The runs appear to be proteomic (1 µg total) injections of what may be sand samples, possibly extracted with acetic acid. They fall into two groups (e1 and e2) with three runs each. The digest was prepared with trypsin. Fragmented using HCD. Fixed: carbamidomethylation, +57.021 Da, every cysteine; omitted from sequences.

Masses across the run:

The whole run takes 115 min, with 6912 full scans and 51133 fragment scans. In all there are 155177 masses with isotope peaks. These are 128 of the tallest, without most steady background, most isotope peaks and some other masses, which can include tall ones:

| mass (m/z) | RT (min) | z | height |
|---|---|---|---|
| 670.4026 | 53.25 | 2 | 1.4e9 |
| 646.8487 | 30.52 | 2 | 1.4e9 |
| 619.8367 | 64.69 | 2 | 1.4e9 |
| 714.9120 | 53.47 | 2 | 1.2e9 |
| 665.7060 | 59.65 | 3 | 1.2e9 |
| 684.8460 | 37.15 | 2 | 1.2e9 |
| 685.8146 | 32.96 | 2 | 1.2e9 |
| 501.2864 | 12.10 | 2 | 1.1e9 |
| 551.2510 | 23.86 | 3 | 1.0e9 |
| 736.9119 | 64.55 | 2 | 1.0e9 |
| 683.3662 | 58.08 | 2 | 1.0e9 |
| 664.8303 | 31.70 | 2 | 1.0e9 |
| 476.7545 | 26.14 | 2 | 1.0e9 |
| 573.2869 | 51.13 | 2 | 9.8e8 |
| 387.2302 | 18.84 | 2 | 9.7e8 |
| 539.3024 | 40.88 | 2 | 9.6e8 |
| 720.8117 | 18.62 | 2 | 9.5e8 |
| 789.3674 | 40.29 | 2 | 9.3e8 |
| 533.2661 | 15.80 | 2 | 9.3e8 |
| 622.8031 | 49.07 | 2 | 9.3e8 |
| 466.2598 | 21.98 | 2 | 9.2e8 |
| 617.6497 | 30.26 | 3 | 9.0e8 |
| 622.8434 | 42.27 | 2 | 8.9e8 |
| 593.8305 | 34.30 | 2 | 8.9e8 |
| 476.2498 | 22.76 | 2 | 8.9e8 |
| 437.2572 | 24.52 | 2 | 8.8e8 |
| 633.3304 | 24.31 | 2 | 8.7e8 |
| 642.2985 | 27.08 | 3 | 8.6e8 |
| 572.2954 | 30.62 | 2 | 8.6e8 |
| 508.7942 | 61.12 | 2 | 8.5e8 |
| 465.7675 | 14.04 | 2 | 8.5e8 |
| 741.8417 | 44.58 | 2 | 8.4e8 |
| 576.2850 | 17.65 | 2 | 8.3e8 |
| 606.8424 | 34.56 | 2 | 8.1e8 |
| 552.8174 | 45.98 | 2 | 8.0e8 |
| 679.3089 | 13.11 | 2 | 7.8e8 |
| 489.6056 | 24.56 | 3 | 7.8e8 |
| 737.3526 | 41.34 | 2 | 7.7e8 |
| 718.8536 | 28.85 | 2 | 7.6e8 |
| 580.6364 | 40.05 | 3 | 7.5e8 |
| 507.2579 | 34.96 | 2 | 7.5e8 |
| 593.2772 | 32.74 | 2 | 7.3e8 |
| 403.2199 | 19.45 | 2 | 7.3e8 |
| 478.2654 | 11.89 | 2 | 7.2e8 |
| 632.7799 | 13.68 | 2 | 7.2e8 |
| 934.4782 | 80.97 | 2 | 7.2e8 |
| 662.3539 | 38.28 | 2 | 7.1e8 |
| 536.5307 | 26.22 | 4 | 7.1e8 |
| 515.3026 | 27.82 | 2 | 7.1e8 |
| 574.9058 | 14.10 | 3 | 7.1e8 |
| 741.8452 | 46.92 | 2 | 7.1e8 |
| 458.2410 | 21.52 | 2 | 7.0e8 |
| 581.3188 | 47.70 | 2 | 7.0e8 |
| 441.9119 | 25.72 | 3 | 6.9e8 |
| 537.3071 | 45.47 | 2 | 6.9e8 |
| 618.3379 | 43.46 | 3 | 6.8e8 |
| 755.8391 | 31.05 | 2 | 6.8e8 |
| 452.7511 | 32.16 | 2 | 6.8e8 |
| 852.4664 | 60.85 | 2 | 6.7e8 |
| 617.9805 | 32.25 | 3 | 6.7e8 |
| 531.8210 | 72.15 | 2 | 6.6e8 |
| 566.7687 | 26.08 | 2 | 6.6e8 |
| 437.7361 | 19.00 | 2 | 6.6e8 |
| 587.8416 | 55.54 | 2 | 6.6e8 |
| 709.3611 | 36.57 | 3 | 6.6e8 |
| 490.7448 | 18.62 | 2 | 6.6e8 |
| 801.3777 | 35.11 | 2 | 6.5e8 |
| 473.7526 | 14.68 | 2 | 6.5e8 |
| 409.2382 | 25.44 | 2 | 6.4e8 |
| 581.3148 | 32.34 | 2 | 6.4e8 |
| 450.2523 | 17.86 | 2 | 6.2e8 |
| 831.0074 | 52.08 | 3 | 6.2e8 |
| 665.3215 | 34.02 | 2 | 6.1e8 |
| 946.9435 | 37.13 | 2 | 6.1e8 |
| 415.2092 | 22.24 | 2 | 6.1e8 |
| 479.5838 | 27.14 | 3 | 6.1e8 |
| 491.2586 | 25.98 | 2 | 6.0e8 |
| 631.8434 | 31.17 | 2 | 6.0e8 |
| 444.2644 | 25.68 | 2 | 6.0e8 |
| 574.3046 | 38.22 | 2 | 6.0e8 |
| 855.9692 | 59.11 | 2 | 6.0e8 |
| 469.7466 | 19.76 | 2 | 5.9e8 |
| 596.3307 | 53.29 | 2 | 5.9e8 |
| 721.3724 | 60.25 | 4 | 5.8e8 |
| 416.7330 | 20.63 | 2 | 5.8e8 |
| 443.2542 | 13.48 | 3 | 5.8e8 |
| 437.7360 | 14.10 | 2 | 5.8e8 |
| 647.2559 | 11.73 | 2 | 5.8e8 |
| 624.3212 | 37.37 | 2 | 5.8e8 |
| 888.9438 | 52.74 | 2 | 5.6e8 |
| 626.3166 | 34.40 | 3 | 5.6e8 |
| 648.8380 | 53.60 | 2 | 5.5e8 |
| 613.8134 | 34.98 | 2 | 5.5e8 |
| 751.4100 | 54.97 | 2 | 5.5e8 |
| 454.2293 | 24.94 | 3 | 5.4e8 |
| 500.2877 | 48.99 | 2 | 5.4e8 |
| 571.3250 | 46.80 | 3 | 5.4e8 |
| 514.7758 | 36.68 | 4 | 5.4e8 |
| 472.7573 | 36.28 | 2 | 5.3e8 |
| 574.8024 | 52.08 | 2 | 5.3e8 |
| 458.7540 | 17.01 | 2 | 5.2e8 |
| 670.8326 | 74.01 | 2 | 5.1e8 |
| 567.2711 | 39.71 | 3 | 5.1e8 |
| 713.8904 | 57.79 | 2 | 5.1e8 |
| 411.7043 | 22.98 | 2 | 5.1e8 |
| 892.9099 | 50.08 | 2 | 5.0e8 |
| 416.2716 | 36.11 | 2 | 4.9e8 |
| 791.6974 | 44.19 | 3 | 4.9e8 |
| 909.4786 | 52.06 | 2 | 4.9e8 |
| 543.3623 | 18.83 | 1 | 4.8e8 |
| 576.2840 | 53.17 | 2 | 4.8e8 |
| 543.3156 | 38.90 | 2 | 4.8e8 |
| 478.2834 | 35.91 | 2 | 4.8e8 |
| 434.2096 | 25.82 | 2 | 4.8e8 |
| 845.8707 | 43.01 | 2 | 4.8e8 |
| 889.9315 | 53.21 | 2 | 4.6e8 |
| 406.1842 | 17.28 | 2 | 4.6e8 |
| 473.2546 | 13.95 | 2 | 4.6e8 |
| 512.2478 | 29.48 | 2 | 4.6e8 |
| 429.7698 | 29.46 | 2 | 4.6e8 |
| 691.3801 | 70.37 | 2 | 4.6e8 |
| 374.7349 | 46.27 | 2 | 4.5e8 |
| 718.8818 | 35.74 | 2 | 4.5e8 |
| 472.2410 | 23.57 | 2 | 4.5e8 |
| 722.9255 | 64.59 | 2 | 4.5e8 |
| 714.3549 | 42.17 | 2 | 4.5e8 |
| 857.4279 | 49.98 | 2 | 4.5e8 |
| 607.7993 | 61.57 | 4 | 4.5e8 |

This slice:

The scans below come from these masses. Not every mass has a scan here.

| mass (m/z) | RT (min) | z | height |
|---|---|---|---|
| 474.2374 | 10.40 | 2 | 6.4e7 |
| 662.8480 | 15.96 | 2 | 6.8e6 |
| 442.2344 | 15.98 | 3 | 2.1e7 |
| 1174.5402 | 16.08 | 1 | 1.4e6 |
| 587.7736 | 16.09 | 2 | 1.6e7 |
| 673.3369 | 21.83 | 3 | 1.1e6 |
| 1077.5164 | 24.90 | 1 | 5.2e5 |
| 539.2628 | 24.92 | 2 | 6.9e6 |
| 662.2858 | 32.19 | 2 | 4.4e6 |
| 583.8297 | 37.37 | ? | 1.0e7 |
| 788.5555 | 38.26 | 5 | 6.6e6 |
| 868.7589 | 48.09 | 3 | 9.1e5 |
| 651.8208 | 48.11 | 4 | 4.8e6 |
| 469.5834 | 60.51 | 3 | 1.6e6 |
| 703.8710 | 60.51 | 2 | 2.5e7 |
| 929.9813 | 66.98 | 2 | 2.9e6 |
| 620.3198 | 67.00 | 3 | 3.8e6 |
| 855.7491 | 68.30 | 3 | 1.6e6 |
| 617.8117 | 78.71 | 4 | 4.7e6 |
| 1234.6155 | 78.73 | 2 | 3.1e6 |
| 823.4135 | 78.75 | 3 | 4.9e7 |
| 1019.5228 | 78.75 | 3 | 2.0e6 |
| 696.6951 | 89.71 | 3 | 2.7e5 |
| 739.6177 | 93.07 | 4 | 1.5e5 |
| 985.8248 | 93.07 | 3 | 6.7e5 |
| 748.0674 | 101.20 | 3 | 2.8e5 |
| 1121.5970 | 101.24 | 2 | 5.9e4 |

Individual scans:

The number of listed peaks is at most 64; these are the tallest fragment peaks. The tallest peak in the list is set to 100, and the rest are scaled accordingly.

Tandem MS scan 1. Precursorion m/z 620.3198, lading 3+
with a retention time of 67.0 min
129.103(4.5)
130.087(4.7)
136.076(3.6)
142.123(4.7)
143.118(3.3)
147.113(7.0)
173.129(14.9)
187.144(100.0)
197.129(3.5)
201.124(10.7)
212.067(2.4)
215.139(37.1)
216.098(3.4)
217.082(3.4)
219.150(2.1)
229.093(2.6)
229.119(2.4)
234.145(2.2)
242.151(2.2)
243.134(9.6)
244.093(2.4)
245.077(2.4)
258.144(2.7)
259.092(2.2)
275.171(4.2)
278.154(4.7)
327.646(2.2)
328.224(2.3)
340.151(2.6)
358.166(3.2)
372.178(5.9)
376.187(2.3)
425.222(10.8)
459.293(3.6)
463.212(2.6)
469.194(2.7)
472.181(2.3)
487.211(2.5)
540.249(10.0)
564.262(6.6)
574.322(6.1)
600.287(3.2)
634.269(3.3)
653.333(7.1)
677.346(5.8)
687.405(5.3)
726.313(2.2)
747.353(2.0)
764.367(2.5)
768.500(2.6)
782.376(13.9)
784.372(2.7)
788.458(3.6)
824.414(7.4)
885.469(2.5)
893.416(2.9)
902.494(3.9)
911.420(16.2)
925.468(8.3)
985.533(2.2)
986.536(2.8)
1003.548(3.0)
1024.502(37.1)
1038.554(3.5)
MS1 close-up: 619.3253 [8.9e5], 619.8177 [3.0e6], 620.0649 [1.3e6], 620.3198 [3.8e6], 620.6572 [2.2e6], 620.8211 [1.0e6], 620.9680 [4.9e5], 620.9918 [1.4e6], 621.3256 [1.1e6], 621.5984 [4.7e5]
Likeliest peptide: NNDQISALTNTLDALQK, 0.90
Identified fragments:
m/z 147.113: y1
m/z 574.322: y5
m/z 687.405: y6
m/z 130.087: y1-NH3
m/z 129.103: y1-H2O
m/z 275.171: y2
m/z 902.494: y8
m/z 788.458: y7
m/z 459.293: y4
m/z 1003.548: y9
m/z 258.144: y2-NH3
m/z 229.093: b2
m/z 885.469: y8-NH3
m/z 212.067: b2-NH3
m/z 472.181: b4
m/z 985.533: y9-H2O
m/z 726.313: b7-NH3
Probable second peptide in the scan: TILEEIDFMK (2+, m/z 619.82): b2 215.139, y2 278.154, b3 328.224, y3 425.222, y4 540.249, y5 653.333, y6 782.376, y7 911.420, y8 1024.502

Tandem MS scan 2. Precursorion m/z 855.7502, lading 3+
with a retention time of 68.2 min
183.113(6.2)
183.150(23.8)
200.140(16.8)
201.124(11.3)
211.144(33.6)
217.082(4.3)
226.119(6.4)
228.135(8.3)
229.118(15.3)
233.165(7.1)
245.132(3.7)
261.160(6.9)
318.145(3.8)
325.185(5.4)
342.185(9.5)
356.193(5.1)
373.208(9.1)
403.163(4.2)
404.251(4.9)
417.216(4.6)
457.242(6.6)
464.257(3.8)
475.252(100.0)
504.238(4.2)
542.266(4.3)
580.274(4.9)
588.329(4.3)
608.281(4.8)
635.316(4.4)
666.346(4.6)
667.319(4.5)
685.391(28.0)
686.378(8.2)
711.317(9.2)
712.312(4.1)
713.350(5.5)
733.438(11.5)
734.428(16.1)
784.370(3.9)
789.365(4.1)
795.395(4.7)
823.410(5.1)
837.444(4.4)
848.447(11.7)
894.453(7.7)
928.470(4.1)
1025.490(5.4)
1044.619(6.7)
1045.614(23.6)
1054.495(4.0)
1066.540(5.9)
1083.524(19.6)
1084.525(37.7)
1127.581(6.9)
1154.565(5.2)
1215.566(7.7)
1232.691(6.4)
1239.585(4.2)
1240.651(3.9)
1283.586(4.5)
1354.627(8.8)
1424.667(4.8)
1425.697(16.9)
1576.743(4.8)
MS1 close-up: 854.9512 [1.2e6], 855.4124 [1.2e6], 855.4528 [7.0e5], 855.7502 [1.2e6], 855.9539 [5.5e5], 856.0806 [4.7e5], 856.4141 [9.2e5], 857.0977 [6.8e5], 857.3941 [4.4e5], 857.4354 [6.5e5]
Likeliest peptide: LDSSEMLLVHNMQSMYPIPGSSK isolated at M+1, 0.85 / anything else, 0.15
Identified fragments:
m/z 475.252: y5
m/z 685.391: y7
m/z 229.118: b2
m/z 848.447: y8
m/z 201.124: a2
m/z 711.317: y13-H2O(2+)
m/z 457.242: y5-H2O
m/z 1066.540: y10
m/z 1576.743: y14
m/z 588.329: y6
m/z 1239.585: b11
m/z 784.370: b14-H2O(2+)

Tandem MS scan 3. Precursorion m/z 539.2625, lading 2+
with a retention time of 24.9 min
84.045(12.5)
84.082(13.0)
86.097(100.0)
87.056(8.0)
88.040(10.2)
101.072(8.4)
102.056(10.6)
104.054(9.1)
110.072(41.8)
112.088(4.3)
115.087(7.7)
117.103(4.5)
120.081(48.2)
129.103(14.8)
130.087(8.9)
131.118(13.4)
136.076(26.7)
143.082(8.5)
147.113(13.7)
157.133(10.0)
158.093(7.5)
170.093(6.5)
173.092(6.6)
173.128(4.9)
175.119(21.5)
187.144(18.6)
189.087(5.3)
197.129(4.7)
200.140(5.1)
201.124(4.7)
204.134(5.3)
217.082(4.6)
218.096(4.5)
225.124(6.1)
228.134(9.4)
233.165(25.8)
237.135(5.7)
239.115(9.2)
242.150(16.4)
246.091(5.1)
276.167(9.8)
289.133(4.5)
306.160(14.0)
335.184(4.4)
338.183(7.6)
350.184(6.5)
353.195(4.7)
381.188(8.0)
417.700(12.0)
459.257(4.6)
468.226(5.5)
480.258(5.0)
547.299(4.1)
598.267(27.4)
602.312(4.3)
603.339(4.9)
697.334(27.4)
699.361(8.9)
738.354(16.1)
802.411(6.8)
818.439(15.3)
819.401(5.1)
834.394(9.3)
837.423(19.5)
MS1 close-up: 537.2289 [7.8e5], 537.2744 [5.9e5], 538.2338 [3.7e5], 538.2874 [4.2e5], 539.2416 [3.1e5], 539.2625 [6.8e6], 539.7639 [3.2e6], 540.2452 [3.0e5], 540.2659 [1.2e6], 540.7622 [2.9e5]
Likeliest peptide: AATHVYEMR, 0.99
Identified fragments:
m/z 110.072: H immonium
m/z 697.334: y5
m/z 598.267: y4
m/z 136.076: Y immonium
m/z 175.119: y1
m/z 306.160: y2
m/z 84.045: E-H2O immonium
m/z 417.700: y6(2+)
m/z 102.056: E immonium
m/z 834.394: y6
m/z 104.054: M immonium
m/z 143.082: b2
m/z 381.188: b4
m/z 115.087: a2
m/z 338.183: int. THV
m/z 158.093: y1-NH3
m/z 468.226: y7(2+)
m/z 480.258: b5
m/z 353.195: a4
m/z 289.133: y2-NH3
m/z 112.088: R-NH3 immonium

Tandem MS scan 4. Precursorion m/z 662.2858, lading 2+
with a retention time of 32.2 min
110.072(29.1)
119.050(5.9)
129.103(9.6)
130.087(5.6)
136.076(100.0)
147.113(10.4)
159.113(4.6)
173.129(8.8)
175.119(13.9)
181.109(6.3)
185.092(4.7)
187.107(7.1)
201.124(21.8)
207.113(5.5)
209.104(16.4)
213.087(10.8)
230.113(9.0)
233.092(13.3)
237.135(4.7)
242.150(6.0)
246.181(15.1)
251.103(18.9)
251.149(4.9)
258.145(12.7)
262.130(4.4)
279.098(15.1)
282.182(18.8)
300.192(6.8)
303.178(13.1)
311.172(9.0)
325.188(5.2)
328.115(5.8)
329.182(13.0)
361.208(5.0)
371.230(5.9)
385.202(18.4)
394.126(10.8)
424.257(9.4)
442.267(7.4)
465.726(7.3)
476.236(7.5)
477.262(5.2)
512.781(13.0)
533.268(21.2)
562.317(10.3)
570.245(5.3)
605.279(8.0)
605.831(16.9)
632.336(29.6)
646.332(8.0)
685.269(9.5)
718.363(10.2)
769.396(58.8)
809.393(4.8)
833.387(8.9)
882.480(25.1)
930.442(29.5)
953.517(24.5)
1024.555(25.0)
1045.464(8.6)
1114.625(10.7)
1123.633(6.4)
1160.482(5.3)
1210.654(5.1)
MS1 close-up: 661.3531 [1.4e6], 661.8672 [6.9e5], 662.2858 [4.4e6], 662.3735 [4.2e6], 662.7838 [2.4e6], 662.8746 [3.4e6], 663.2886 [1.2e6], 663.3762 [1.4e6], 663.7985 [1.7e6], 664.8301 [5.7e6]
Likeliest peptide: YDDPDLEDDVK, 0.99
Identified fragments:
m/z 136.076: Y immonium
m/z 930.442: y8
m/z 251.103: a2
m/z 279.098: b2
m/z 246.181: y2
m/z 394.126: b3
m/z 147.113: y1
m/z 718.363: y6
m/z 129.103: y1-H2O
m/z 685.269: int. PDLEDD
m/z 833.387: y7
m/z 1045.464: y9
m/z 605.279: y5
m/z 476.236: y4
m/z 465.726: y8(2+)
m/z 328.115: int. DDP
m/z 130.087: y1-NH3
m/z 570.245: int. PDLED
m/z 361.208: y3
Probable second peptide in the scan: ISVAALHVTEGAR (2+, m/z 662.37): y1 175.119, b2 201.124, b3 300.192, y3 303.178, b4 371.230, b5 442.267, y5 533.268, y6 632.336, y7 769.396, y8 882.480, y9 953.517, y10 1024.555, y12 1210.654

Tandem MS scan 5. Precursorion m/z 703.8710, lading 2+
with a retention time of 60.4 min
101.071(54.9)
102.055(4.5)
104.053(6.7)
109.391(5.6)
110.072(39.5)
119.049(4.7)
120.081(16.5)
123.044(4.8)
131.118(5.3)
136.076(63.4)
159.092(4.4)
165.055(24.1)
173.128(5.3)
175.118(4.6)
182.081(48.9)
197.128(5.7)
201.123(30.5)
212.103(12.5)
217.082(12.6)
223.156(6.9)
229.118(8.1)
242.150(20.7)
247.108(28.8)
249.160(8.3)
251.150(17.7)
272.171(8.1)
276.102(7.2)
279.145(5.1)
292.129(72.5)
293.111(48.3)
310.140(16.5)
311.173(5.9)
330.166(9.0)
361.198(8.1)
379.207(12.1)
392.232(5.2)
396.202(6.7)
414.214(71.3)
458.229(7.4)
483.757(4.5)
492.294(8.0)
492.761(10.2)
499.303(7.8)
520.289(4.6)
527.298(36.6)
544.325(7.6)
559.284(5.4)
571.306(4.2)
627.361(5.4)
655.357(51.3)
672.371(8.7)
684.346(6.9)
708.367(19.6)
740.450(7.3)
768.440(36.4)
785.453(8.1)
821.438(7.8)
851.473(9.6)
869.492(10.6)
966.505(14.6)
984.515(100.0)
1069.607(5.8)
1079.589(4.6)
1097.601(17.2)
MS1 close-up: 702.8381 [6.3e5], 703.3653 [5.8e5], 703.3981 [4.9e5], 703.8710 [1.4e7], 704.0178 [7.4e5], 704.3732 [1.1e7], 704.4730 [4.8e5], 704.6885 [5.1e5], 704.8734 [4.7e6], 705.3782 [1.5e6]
Likeliest peptide: YIHLQLTDIQY, 0.99
Identified fragments:
m/z 984.515: b8
m/z 292.129: y2-H2O
m/z 414.214: b3
m/z 136.076: Y immonium
m/z 101.071: Q immonium
m/z 655.357: b5
m/z 182.081: y1
m/z 293.111: y2-NH3
m/z 110.072: H immonium
m/z 527.298: b4
m/z 768.440: b6
m/z 201.123: int. DI-CO
m/z 242.150: int. LQ
m/z 251.150: int. IH
m/z 1097.601: b9
m/z 310.140: y2
m/z 966.505: b8-H2O
m/z 217.082: int. TD
m/z 379.207: int. HLQ
m/z 869.492: b7
m/z 492.761: b8(2+)
m/z 851.473: b7-H2O
m/z 330.166: int. LTD
m/z 249.160: a2
m/z 229.118: int. DI
m/z 492.294: int. IHLQ
m/z 499.303: a4
m/z 740.450: a6
m/z 223.156: int. IH-CO
m/z 396.202: b3-H2O
m/z 1069.607: a9
m/z 627.361: a5
m/z 1079.589: b9-H2O
m/z 483.757: b8-H2O(2+)

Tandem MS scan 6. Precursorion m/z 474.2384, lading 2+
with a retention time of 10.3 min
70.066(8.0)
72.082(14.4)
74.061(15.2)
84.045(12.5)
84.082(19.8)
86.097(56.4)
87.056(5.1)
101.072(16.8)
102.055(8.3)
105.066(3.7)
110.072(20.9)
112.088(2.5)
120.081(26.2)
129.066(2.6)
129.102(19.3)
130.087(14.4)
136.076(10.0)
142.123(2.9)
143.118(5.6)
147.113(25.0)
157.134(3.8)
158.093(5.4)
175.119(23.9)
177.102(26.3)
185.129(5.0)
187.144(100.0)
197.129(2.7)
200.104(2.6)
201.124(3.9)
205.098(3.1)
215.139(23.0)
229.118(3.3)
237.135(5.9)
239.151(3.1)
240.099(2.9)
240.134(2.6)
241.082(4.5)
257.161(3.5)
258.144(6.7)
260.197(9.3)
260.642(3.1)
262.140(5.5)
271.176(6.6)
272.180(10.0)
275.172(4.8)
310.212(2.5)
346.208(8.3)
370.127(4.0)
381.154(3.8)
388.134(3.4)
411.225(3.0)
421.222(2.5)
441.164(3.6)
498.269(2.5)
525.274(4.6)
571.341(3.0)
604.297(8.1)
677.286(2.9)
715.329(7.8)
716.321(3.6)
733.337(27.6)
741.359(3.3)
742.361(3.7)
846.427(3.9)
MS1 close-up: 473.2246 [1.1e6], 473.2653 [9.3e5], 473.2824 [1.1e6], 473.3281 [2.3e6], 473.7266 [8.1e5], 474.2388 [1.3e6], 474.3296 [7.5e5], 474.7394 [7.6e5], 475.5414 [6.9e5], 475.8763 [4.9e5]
Likeliest peptide: TLEEEAQK, 0.99
Identified fragments:
m/z 187.144: a2
m/z 86.097: L/I immonium
m/z 733.337: y6
m/z 147.113: y1
m/z 215.139: b2
m/z 84.082: K-NH3 immonium
m/z 129.102: y1-H2O
m/z 101.072: Q immonium
m/z 74.061: a1
m/z 130.087: y1-NH3
m/z 84.045: E-H2O immonium
m/z 102.055: E immonium
m/z 346.208: y3
m/z 604.297: y5
m/z 715.329: y6-H2O
m/z 258.144: y2-NH3
m/z 275.172: y2
m/z 370.127: int. EEE-H2O
m/z 846.427: y7
m/z 716.321: y6-NH3
m/z 257.161: y2-H2O
m/z 388.134: int. EEE
m/z 197.129: b2-H2O
m/z 200.104: int. AQ

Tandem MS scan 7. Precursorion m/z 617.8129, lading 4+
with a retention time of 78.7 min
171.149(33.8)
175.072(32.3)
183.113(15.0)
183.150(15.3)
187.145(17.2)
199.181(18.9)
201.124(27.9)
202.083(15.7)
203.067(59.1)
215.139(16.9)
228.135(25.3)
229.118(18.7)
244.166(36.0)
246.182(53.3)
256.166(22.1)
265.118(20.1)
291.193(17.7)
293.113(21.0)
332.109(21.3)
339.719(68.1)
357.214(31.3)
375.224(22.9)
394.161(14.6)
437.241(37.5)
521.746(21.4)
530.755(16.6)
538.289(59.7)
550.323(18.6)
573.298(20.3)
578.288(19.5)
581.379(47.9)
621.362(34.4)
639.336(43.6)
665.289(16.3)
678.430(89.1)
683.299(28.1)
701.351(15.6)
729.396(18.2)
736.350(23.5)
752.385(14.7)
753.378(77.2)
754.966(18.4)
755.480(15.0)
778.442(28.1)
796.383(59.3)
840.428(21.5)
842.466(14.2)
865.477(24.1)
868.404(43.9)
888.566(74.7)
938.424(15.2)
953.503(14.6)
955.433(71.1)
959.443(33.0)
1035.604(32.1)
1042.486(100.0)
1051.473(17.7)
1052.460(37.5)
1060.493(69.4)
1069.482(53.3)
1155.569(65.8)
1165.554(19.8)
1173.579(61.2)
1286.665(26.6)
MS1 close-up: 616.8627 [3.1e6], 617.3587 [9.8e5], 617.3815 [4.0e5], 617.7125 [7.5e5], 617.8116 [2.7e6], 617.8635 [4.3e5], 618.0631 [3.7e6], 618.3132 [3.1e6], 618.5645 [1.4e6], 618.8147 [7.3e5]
Likeliest peptide: SDELTHLYTLILNSDNTYEVK, 0.99
Identified fragments:
m/z 1042.486: b9-H2O
m/z 753.378: y6
m/z 955.433: y8
m/z 1060.493: b9
m/z 1155.569: b10-H2O
m/z 1173.579: b10
m/z 538.289: y4
m/z 796.383: b7
m/z 203.067: b2
m/z 246.182: y2
m/z 1069.482: y9
m/z 868.404: y7
m/z 639.336: y5
m/z 1052.460: y9-NH3
m/z 959.443: b8
m/z 175.072: a2
m/z 357.214: y3-H2O
m/z 683.299: b6
m/z 201.124: int. EV-CO
m/z 1286.665: b11
m/z 228.135: int. LN
m/z 736.350: y6-NH3
m/z 375.224: y3
m/z 521.746: b9-H2O(2+)
m/z 332.109: b3
m/z 293.113: int. YE
m/z 265.118: int. YT
m/z 578.288: b10-H2O(2+)
m/z 229.118: int. EV
m/z 1051.473: y9-H2O
m/z 187.145: int. LT-CO
m/z 215.139: int. LT
m/z 530.755: b9(2+)
m/z 665.289: b6-H2O
m/z 202.083: int. NS
m/z 394.161: int. TYE

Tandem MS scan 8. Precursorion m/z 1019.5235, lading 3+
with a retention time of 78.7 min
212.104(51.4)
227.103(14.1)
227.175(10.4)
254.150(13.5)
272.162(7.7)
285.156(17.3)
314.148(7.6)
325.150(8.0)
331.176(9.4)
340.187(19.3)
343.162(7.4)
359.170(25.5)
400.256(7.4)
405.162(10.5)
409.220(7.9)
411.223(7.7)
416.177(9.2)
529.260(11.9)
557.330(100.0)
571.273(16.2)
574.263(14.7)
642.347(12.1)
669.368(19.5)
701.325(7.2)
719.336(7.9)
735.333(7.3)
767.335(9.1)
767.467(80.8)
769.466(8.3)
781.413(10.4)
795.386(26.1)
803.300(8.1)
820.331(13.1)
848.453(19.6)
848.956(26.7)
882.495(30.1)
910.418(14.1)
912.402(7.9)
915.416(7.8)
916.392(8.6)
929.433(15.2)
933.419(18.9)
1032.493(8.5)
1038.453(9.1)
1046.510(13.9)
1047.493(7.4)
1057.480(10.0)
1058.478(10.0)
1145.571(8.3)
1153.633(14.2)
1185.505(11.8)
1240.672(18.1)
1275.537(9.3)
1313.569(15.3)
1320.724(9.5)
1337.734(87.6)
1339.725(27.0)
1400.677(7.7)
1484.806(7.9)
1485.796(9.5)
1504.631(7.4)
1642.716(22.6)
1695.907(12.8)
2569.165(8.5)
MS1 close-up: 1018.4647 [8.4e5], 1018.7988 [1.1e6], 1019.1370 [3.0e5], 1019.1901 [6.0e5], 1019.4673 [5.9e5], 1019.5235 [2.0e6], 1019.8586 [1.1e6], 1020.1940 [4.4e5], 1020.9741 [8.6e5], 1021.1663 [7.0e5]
Likeliest peptide: LIDSNVCMLVGSAPNFPSGTIDPIPEIAK isolated at M+1, 0.90
Identified fragments:
m/z 557.330: y5
m/z 1337.734: y13
m/z 767.467: y7
m/z 212.104: int. PN
m/z 882.495: y8
m/z 848.956: y16(2+)+i
m/z 359.170: int. PNF
m/z 848.453: y16(2+)
m/z 669.368: y13(2+)
m/z 340.187: int. IPE
m/z 933.419: b8
m/z 1240.672: y12
m/z 571.273: int. PSGTID
m/z 227.103: int. PE
m/z 1046.510: b9
m/z 254.150: int. GTI-H2O
m/z 1695.907: y16
m/z 642.347: b6
m/z 405.162: int. CML
m/z 227.175: b2
m/z 416.177: int. DSNV
m/z 916.392: b8-NH3
m/z 1145.571: b10
m/z 1484.806: y14
m/z 915.416: b8-H2O
m/z 272.162: int. GTI
m/z 411.223: b4-H2O
m/z 343.162: int. PSGT

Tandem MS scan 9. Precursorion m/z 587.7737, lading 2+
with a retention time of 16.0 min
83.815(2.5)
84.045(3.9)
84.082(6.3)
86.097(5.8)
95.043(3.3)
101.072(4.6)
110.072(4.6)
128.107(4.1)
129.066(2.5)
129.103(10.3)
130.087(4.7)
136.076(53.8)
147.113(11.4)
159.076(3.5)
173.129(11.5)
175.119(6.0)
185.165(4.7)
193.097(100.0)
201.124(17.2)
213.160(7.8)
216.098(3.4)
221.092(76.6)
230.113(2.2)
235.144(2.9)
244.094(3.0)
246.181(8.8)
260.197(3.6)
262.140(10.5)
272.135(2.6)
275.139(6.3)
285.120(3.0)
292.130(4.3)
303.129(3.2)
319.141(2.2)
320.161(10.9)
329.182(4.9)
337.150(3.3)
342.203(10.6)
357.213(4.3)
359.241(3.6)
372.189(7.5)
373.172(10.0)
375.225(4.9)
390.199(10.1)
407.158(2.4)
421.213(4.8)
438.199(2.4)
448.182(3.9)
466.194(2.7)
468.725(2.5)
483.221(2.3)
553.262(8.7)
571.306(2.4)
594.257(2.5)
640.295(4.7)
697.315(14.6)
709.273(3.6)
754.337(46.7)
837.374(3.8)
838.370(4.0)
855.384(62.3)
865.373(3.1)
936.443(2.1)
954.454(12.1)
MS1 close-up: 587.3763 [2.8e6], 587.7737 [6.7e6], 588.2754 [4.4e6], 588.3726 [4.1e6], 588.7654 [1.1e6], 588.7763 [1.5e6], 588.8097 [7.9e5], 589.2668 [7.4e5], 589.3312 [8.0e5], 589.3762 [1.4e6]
Likeliest peptide: GYVTGGSYQDK, 0.99
Identified fragments:
m/z 193.097: a2
m/z 221.092: b2
m/z 855.384: y8
m/z 136.076: Y immonium
m/z 754.337: y7
m/z 201.124: int. VT
m/z 697.315: y6
m/z 954.454: y9
m/z 173.129: int. VT-CO
m/z 147.113: y1
m/z 320.161: b3
m/z 262.140: y2
m/z 129.103: y1-H2O
m/z 390.199: y3
m/z 373.172: y3-NH3
m/z 553.262: y4
m/z 372.189: y3-H2O
m/z 84.082: K-NH3 immonium
m/z 421.213: b4
m/z 640.295: y5
m/z 130.087: y1-NH3
m/z 101.072: Q immonium
m/z 292.130: int. YQ
m/z 838.370: y8-H2O+i
m/z 84.045: Q-NH3 immonium
m/z 837.374: y8-H2O
m/z 159.076: int. TG
m/z 216.098: int. TGG
m/z 303.129: int. TGGS
m/z 244.094: int. QD
m/z 468.725: y9-H2O(2+)
m/z 407.158: int. YQD
m/z 936.443: y9-H2O

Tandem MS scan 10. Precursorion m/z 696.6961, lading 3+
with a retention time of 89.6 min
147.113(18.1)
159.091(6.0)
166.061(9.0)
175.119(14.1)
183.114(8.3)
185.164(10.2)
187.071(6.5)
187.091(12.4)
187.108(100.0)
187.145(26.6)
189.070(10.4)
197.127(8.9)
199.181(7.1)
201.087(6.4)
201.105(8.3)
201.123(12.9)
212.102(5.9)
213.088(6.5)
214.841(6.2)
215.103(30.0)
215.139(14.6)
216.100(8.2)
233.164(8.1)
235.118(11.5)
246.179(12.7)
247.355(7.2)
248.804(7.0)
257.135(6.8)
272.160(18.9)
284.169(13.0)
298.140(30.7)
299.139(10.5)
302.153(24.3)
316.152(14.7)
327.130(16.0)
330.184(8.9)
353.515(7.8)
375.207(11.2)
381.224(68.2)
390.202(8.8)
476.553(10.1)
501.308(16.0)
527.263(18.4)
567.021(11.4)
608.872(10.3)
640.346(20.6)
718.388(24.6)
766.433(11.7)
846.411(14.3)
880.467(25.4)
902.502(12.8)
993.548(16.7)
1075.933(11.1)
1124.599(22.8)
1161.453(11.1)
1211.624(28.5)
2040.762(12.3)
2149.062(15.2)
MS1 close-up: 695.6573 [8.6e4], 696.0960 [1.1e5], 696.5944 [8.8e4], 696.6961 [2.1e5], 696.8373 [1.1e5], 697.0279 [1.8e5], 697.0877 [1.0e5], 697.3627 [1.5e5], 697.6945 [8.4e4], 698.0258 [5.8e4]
Likeliest peptide: DVTLGMLFSMINNTGLPHK, 0.99
Identified fragments:
m/z 187.108: a2
m/z 381.224: y3
m/z 298.140: b3-H2O
m/z 215.103: b2
m/z 1211.624: y11
m/z 187.145: int. TL-CO
m/z 880.467: y8
m/z 302.153: int. LGM
m/z 1124.599: y10
m/z 272.160: int. TLG
m/z 147.113: y1
m/z 993.548: y9
m/z 316.152: b3
m/z 215.139: int. TL
m/z 284.169: y2
m/z 201.123: int. VT
m/z 235.118: int. PH
m/z 375.207: y7-NH3(2+)
m/z 189.070: int. GM
m/z 197.127: int. TL-H2O
m/z 183.114: int. VT-H2O
m/z 216.100: int. NT

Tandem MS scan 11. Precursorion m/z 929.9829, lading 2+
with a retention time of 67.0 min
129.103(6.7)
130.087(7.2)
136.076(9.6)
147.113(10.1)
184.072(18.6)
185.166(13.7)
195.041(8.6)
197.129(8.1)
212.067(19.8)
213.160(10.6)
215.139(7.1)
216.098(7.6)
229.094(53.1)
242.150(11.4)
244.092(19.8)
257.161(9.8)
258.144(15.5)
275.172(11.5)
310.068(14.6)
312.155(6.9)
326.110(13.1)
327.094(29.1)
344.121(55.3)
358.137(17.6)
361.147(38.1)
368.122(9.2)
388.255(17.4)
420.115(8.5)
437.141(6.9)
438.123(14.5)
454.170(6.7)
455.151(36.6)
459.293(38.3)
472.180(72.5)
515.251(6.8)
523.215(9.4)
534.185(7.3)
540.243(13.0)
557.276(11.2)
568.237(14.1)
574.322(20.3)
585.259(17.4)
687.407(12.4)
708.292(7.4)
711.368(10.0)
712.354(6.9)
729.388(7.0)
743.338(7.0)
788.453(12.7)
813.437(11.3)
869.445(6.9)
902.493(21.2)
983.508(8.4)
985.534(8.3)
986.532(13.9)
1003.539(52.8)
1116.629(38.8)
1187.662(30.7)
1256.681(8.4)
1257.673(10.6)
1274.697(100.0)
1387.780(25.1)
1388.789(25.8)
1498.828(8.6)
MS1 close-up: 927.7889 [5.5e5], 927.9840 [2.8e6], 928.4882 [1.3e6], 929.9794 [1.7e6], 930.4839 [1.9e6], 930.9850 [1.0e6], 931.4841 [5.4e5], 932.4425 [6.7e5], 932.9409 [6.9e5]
The same neutral mass as scan 1, at another charge and at about the same time. Shared peaks include that scan's y1, y2, y4, y5, y6, y7, y8 and y9.
Likeliest peptide: NNDQISALTNTLDALQK, 0.99
Identified fragments:
m/z 1274.697: y12
m/z 472.180: b4
m/z 344.121: b3
m/z 229.094: b2
m/z 1003.539: y9
m/z 1116.629: y10
m/z 459.293: y4
m/z 455.151: b4-NH3
m/z 1187.662: y11
m/z 327.094: b3-NH3
m/z 1388.789: y13+i
m/z 1387.780: y13
m/z 902.493: y8
m/z 574.322: y5
m/z 212.067: b2-NH3
m/z 244.092: int. DQ
m/z 358.137: int. NDQ
m/z 585.259: b5
m/z 388.255: y3
m/z 258.144: y2-NH3
m/z 568.237: b5-NH3
m/z 326.110: b3-H2O
m/z 788.453: y7
m/z 687.407: y6
m/z 275.172: y2
m/z 242.150: int. QI
m/z 1257.673: y12-NH3
m/z 147.113: y1
m/z 257.161: y2-H2O
m/z 1498.828: y14-NH3
m/z 1256.681: y12-H2O
m/z 985.534: y9-H2O
m/z 197.129: int. LT-H2O
m/z 216.098: int. TN
m/z 130.087: y1-NH3
m/z 215.139: int. LT
m/z 743.338: b7
m/z 129.103: y1-H2O
m/z 454.170: b4-H2O

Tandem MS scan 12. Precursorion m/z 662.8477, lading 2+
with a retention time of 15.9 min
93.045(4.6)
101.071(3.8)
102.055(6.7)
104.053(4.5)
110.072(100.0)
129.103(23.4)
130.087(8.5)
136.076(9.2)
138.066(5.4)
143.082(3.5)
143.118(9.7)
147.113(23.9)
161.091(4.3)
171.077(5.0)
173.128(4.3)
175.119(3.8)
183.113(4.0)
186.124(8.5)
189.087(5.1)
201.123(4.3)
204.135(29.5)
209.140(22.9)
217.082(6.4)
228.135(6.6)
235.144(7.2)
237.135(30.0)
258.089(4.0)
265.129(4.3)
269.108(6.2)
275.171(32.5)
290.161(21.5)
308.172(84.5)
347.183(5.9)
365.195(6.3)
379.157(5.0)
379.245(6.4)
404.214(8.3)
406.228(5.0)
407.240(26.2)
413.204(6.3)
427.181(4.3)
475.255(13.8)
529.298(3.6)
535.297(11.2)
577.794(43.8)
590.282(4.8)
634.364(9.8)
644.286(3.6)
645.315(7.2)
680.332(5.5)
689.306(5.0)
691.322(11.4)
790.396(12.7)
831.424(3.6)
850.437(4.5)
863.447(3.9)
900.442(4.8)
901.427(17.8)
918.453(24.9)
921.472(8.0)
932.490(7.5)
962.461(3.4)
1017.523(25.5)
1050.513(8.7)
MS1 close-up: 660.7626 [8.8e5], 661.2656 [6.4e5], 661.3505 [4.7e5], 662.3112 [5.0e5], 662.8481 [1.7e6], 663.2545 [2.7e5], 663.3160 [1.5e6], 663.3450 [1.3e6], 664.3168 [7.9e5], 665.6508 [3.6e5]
Likeliest peptide: AVHVQVTDAEAGK, 0.99
Identified fragments:
m/z 110.072: H immonium
m/z 308.172: b3
m/z 577.794: y11(2+)
m/z 275.171: y3
m/z 237.135: int. VH
m/z 204.135: y2
m/z 407.240: b4
m/z 1017.523: y10
m/z 918.453: y9
m/z 147.113: y1
m/z 129.103: y1-H2O
m/z 209.140: int. VH-CO
m/z 290.161: b3-H2O
m/z 901.427: y9-NH3
m/z 475.255: y5
m/z 790.396: y8
m/z 691.322: y7
m/z 535.297: b5
m/z 634.364: b6
m/z 143.118: a2
m/z 1050.513: b10
m/z 130.087: y1-NH3
m/z 186.124: y2-H2O
m/z 404.214: y4
m/z 921.472: b9
m/z 102.055: E immonium
m/z 228.135: int. VQ
m/z 217.082: int. TD
m/z 379.245: a4
m/z 365.195: int. HVQ
m/z 189.087: int. TD-CO
m/z 590.282: y6
m/z 900.442: y9-H2O
m/z 850.437: b8
m/z 201.123: int. VT
m/z 173.128: int. VT-CO
m/z 183.113: int. VT-H2O
m/z 101.071: Q immonium

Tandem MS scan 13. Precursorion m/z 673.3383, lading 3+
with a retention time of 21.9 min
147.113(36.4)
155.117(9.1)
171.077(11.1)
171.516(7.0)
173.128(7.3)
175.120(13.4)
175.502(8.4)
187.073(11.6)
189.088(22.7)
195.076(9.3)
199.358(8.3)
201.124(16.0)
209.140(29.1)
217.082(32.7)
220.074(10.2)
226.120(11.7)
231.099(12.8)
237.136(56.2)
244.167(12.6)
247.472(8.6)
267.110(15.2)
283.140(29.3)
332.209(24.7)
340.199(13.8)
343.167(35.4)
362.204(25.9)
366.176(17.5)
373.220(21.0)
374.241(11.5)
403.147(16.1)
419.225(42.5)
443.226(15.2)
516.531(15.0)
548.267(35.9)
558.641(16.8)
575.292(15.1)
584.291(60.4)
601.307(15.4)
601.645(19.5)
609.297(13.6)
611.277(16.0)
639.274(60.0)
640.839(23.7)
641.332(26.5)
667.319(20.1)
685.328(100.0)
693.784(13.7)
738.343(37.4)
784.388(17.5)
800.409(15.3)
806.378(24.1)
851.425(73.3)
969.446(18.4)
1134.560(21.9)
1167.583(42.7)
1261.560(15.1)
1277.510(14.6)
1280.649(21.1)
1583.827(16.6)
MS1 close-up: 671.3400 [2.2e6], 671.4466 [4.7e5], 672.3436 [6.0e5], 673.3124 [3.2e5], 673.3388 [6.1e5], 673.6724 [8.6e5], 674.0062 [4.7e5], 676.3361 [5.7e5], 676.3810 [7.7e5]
Likeliest peptide: TDEGVHVLPGQTVHEGNTK, 0.99
Identified fragments:
m/z 685.328: y6
m/z 851.425: b8
m/z 584.291: y11(2+)
m/z 639.274: b6
m/z 237.136: int. VH
m/z 1167.583: y11
m/z 419.225: y4
m/z 738.343: b7
m/z 147.113: y1
m/z 548.267: y5
m/z 343.167: y6(2+)
m/z 217.082: b2
m/z 283.140: int. PGQ
m/z 209.140: int. VH-CO
m/z 362.204: y3
m/z 640.839: y12(2+)
m/z 189.088: a2
m/z 1280.649: y12
m/z 667.319: y6-H2O
m/z 784.388: y7
m/z 366.176: int. VHE
m/z 403.147: b4
m/z 201.124: int. TV
m/z 611.277: a6
m/z 267.110: int. HE
m/z 443.226: y8(2+)
m/z 575.292: y11-H2O(2+)
m/z 609.297: b12-NH3(2+)
m/z 187.073: int. EG
m/z 173.128: int. TV-CO

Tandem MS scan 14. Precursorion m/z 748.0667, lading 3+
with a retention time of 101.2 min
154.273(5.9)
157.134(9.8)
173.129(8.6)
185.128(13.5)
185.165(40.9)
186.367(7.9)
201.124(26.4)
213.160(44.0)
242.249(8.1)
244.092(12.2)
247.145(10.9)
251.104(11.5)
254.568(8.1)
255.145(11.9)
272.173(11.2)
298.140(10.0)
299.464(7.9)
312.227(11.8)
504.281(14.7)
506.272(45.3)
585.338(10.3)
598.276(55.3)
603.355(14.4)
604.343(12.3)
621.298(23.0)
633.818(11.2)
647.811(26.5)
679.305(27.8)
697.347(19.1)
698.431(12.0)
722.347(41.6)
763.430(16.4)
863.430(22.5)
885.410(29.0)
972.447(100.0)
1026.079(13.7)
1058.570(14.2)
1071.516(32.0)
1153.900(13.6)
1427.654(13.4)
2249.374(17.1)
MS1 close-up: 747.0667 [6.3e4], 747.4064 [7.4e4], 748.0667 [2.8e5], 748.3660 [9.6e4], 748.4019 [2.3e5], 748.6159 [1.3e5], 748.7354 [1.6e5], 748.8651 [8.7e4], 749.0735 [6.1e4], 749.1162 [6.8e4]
Likeliest peptide: IVVFGSIVQDLVSYTDSFPR, 0.99
Identified fragments:
m/z 972.447: y8
m/z 506.272: y4
m/z 213.160: b2
m/z 722.347: y6
m/z 185.165: a2
m/z 1071.516: y9
m/z 885.410: y7
m/z 201.124: int. SI
m/z 621.298: y5
m/z 603.355: b6
m/z 1058.570: b10
m/z 1427.654: y12
m/z 244.092: int. QD
m/z 698.431: b7-H2O
m/z 255.145: y2-NH3
m/z 312.227: b3
m/z 251.104: int. SY
m/z 272.173: y2
m/z 247.145: int. VF
m/z 585.338: b6-H2O
m/z 173.129: int. SI-CO

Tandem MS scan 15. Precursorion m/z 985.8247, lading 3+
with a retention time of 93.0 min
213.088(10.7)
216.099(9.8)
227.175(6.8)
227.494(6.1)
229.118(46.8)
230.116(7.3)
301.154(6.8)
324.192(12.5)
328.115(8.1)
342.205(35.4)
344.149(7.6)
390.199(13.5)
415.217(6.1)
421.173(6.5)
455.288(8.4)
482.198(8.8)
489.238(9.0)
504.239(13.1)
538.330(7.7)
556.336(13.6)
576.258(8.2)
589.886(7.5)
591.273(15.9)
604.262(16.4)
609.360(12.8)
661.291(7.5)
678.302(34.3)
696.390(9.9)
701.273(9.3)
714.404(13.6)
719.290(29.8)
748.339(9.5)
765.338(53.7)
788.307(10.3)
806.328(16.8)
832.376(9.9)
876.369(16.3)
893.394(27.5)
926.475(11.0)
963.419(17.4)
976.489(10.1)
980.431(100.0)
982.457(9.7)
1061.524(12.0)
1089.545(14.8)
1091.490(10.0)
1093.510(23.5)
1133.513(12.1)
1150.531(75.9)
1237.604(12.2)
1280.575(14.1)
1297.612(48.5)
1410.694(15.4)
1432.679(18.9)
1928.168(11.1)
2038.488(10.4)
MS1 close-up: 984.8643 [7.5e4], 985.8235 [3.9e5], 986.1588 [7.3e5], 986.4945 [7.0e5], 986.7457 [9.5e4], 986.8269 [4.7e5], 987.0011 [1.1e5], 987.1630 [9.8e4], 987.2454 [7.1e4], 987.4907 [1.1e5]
Likeliest peptide: EVLLTASPDYLDDLLFGISQSSSNNEK, 0.99
Identified fragments:
m/z 980.431: y9
m/z 1150.531: y11
m/z 765.338: y7
m/z 1297.612: y12
m/z 229.118: b2
m/z 342.205: b3
m/z 678.302: y6
m/z 719.290: int. PDYLDD
m/z 893.394: y8
m/z 1093.510: y10
m/z 1432.679: b13
m/z 963.419: y9-NH3
m/z 604.262: int. PDYLD
m/z 876.369: y8-NH3
m/z 591.273: y5
m/z 1410.694: y13
m/z 1089.545: b10
m/z 1280.575: y12-NH3
m/z 714.404: b7
m/z 556.336: b5
m/z 390.199: y3
m/z 504.239: y4
m/z 609.360: b6-H2O
m/z 324.192: b3-H2O
m/z 1133.513: y11-NH3
m/z 926.475: b9
m/z 213.088: int. PD
m/z 696.390: b7-H2O
m/z 216.099: int. SQ
m/z 489.238: int. PDYL
m/z 482.198: y9-NH3(2+)
m/z 455.288: b4
m/z 538.330: b5-H2O
m/z 661.291: y6-NH3
m/z 227.175: int. LL

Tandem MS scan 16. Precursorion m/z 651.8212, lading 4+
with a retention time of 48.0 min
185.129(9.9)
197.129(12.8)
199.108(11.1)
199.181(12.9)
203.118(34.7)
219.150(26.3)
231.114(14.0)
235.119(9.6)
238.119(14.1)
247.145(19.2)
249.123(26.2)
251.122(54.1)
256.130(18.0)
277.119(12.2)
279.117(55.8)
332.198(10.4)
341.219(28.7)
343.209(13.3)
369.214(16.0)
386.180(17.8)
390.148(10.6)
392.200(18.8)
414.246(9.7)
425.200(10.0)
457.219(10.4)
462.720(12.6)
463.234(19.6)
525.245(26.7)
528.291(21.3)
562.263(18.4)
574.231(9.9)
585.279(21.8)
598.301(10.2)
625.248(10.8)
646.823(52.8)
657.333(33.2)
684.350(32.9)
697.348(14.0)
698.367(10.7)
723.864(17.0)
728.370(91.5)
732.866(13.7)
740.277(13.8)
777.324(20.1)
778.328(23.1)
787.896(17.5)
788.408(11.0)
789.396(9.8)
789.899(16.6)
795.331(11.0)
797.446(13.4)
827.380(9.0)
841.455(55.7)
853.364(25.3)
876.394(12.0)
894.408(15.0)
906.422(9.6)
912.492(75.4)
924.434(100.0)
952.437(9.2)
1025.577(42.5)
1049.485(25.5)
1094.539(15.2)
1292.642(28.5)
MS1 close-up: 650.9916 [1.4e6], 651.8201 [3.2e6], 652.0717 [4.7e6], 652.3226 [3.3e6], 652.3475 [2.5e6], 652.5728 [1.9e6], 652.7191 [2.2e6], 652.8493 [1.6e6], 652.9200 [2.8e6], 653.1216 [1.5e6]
Likeliest peptide: EFMTTQGVFVATPTGIPHQHYDK, 0.99
Identified fragments:
m/z 924.434: y7
m/z 646.823: y11(2+)
m/z 1292.642: y11
m/z 249.123: a2
m/z 778.328: int. PHQHYD
m/z 777.324: b7-H2O
m/z 562.263: y4
m/z 256.130: int. PTG
m/z 723.864: y13-H2O(2+)
m/z 369.214: int. VATP
m/z 1094.539: y9
m/z 894.408: b8
m/z 238.119: int. PTG-H2O
m/z 697.348: y12(2+)
m/z 732.866: y13(2+)
m/z 462.720: y7(2+)
m/z 277.119: b2
m/z 876.394: b8-H2O
m/z 795.331: b7
m/z 390.148: b3-H2O
m/z 598.301: y10(2+)
m/z 425.200: y3
m/z 906.422: y7-H2O
m/z 827.380: y6

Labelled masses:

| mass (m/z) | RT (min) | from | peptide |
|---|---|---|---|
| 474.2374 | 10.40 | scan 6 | TLEEEAQK |
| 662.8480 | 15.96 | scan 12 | AVHVQVTDAEAGK |
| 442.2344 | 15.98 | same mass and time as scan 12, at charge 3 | AVHVQVTDAEAGK |
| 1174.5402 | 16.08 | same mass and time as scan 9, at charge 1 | GYVTGGSYQDK |
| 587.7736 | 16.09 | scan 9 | GYVTGGSYQDK |
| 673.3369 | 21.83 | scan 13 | TDEGVHVLPGQTVHEGNTK |
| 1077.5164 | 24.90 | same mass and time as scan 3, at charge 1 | AATHVYEMR |
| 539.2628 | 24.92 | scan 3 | AATHVYEMR |
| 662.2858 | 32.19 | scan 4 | YDDPDLEDDVK |
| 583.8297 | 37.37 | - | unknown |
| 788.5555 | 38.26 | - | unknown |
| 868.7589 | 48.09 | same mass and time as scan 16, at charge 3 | EFMTTQGVFVATPTGIPHQHYDK |
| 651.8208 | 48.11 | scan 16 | EFMTTQGVFVATPTGIPHQHYDK |
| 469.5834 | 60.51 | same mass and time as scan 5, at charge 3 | YIHLQLTDIQY |
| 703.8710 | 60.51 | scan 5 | YIHLQLTDIQY |
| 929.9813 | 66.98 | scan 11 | NNDQISALTNTLDALQK |
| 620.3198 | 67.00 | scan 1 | NNDQISALTNTLDALQK |
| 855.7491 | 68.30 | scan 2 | LDSSEMLLVHNMQSMYPIPGSSK isolated at M+1 |
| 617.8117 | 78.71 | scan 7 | SDELTHLYTLILNSDNTYEVK |
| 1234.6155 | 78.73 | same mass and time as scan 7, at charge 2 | SDELTHLYTLILNSDNTYEVK |
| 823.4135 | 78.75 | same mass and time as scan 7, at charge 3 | SDELTHLYTLILNSDNTYEVK |
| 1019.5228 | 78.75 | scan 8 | LIDSNVCMLVGSAPNFPSGTIDPIPEIAK isolated at M+1 |
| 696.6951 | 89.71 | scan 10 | DVTLGMLFSMINNTGLPHK |
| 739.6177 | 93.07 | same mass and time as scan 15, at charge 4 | EVLLTASPDYLDDLLFGISQSSSNNEK |
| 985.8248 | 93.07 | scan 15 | EVLLTASPDYLDDLLFGISQSSSNNEK |
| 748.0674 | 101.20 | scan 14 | IVVFGSIVQDLVSYTDSFPR |
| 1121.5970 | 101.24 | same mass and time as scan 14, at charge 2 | IVVFGSIVQDLVSYTDSFPR |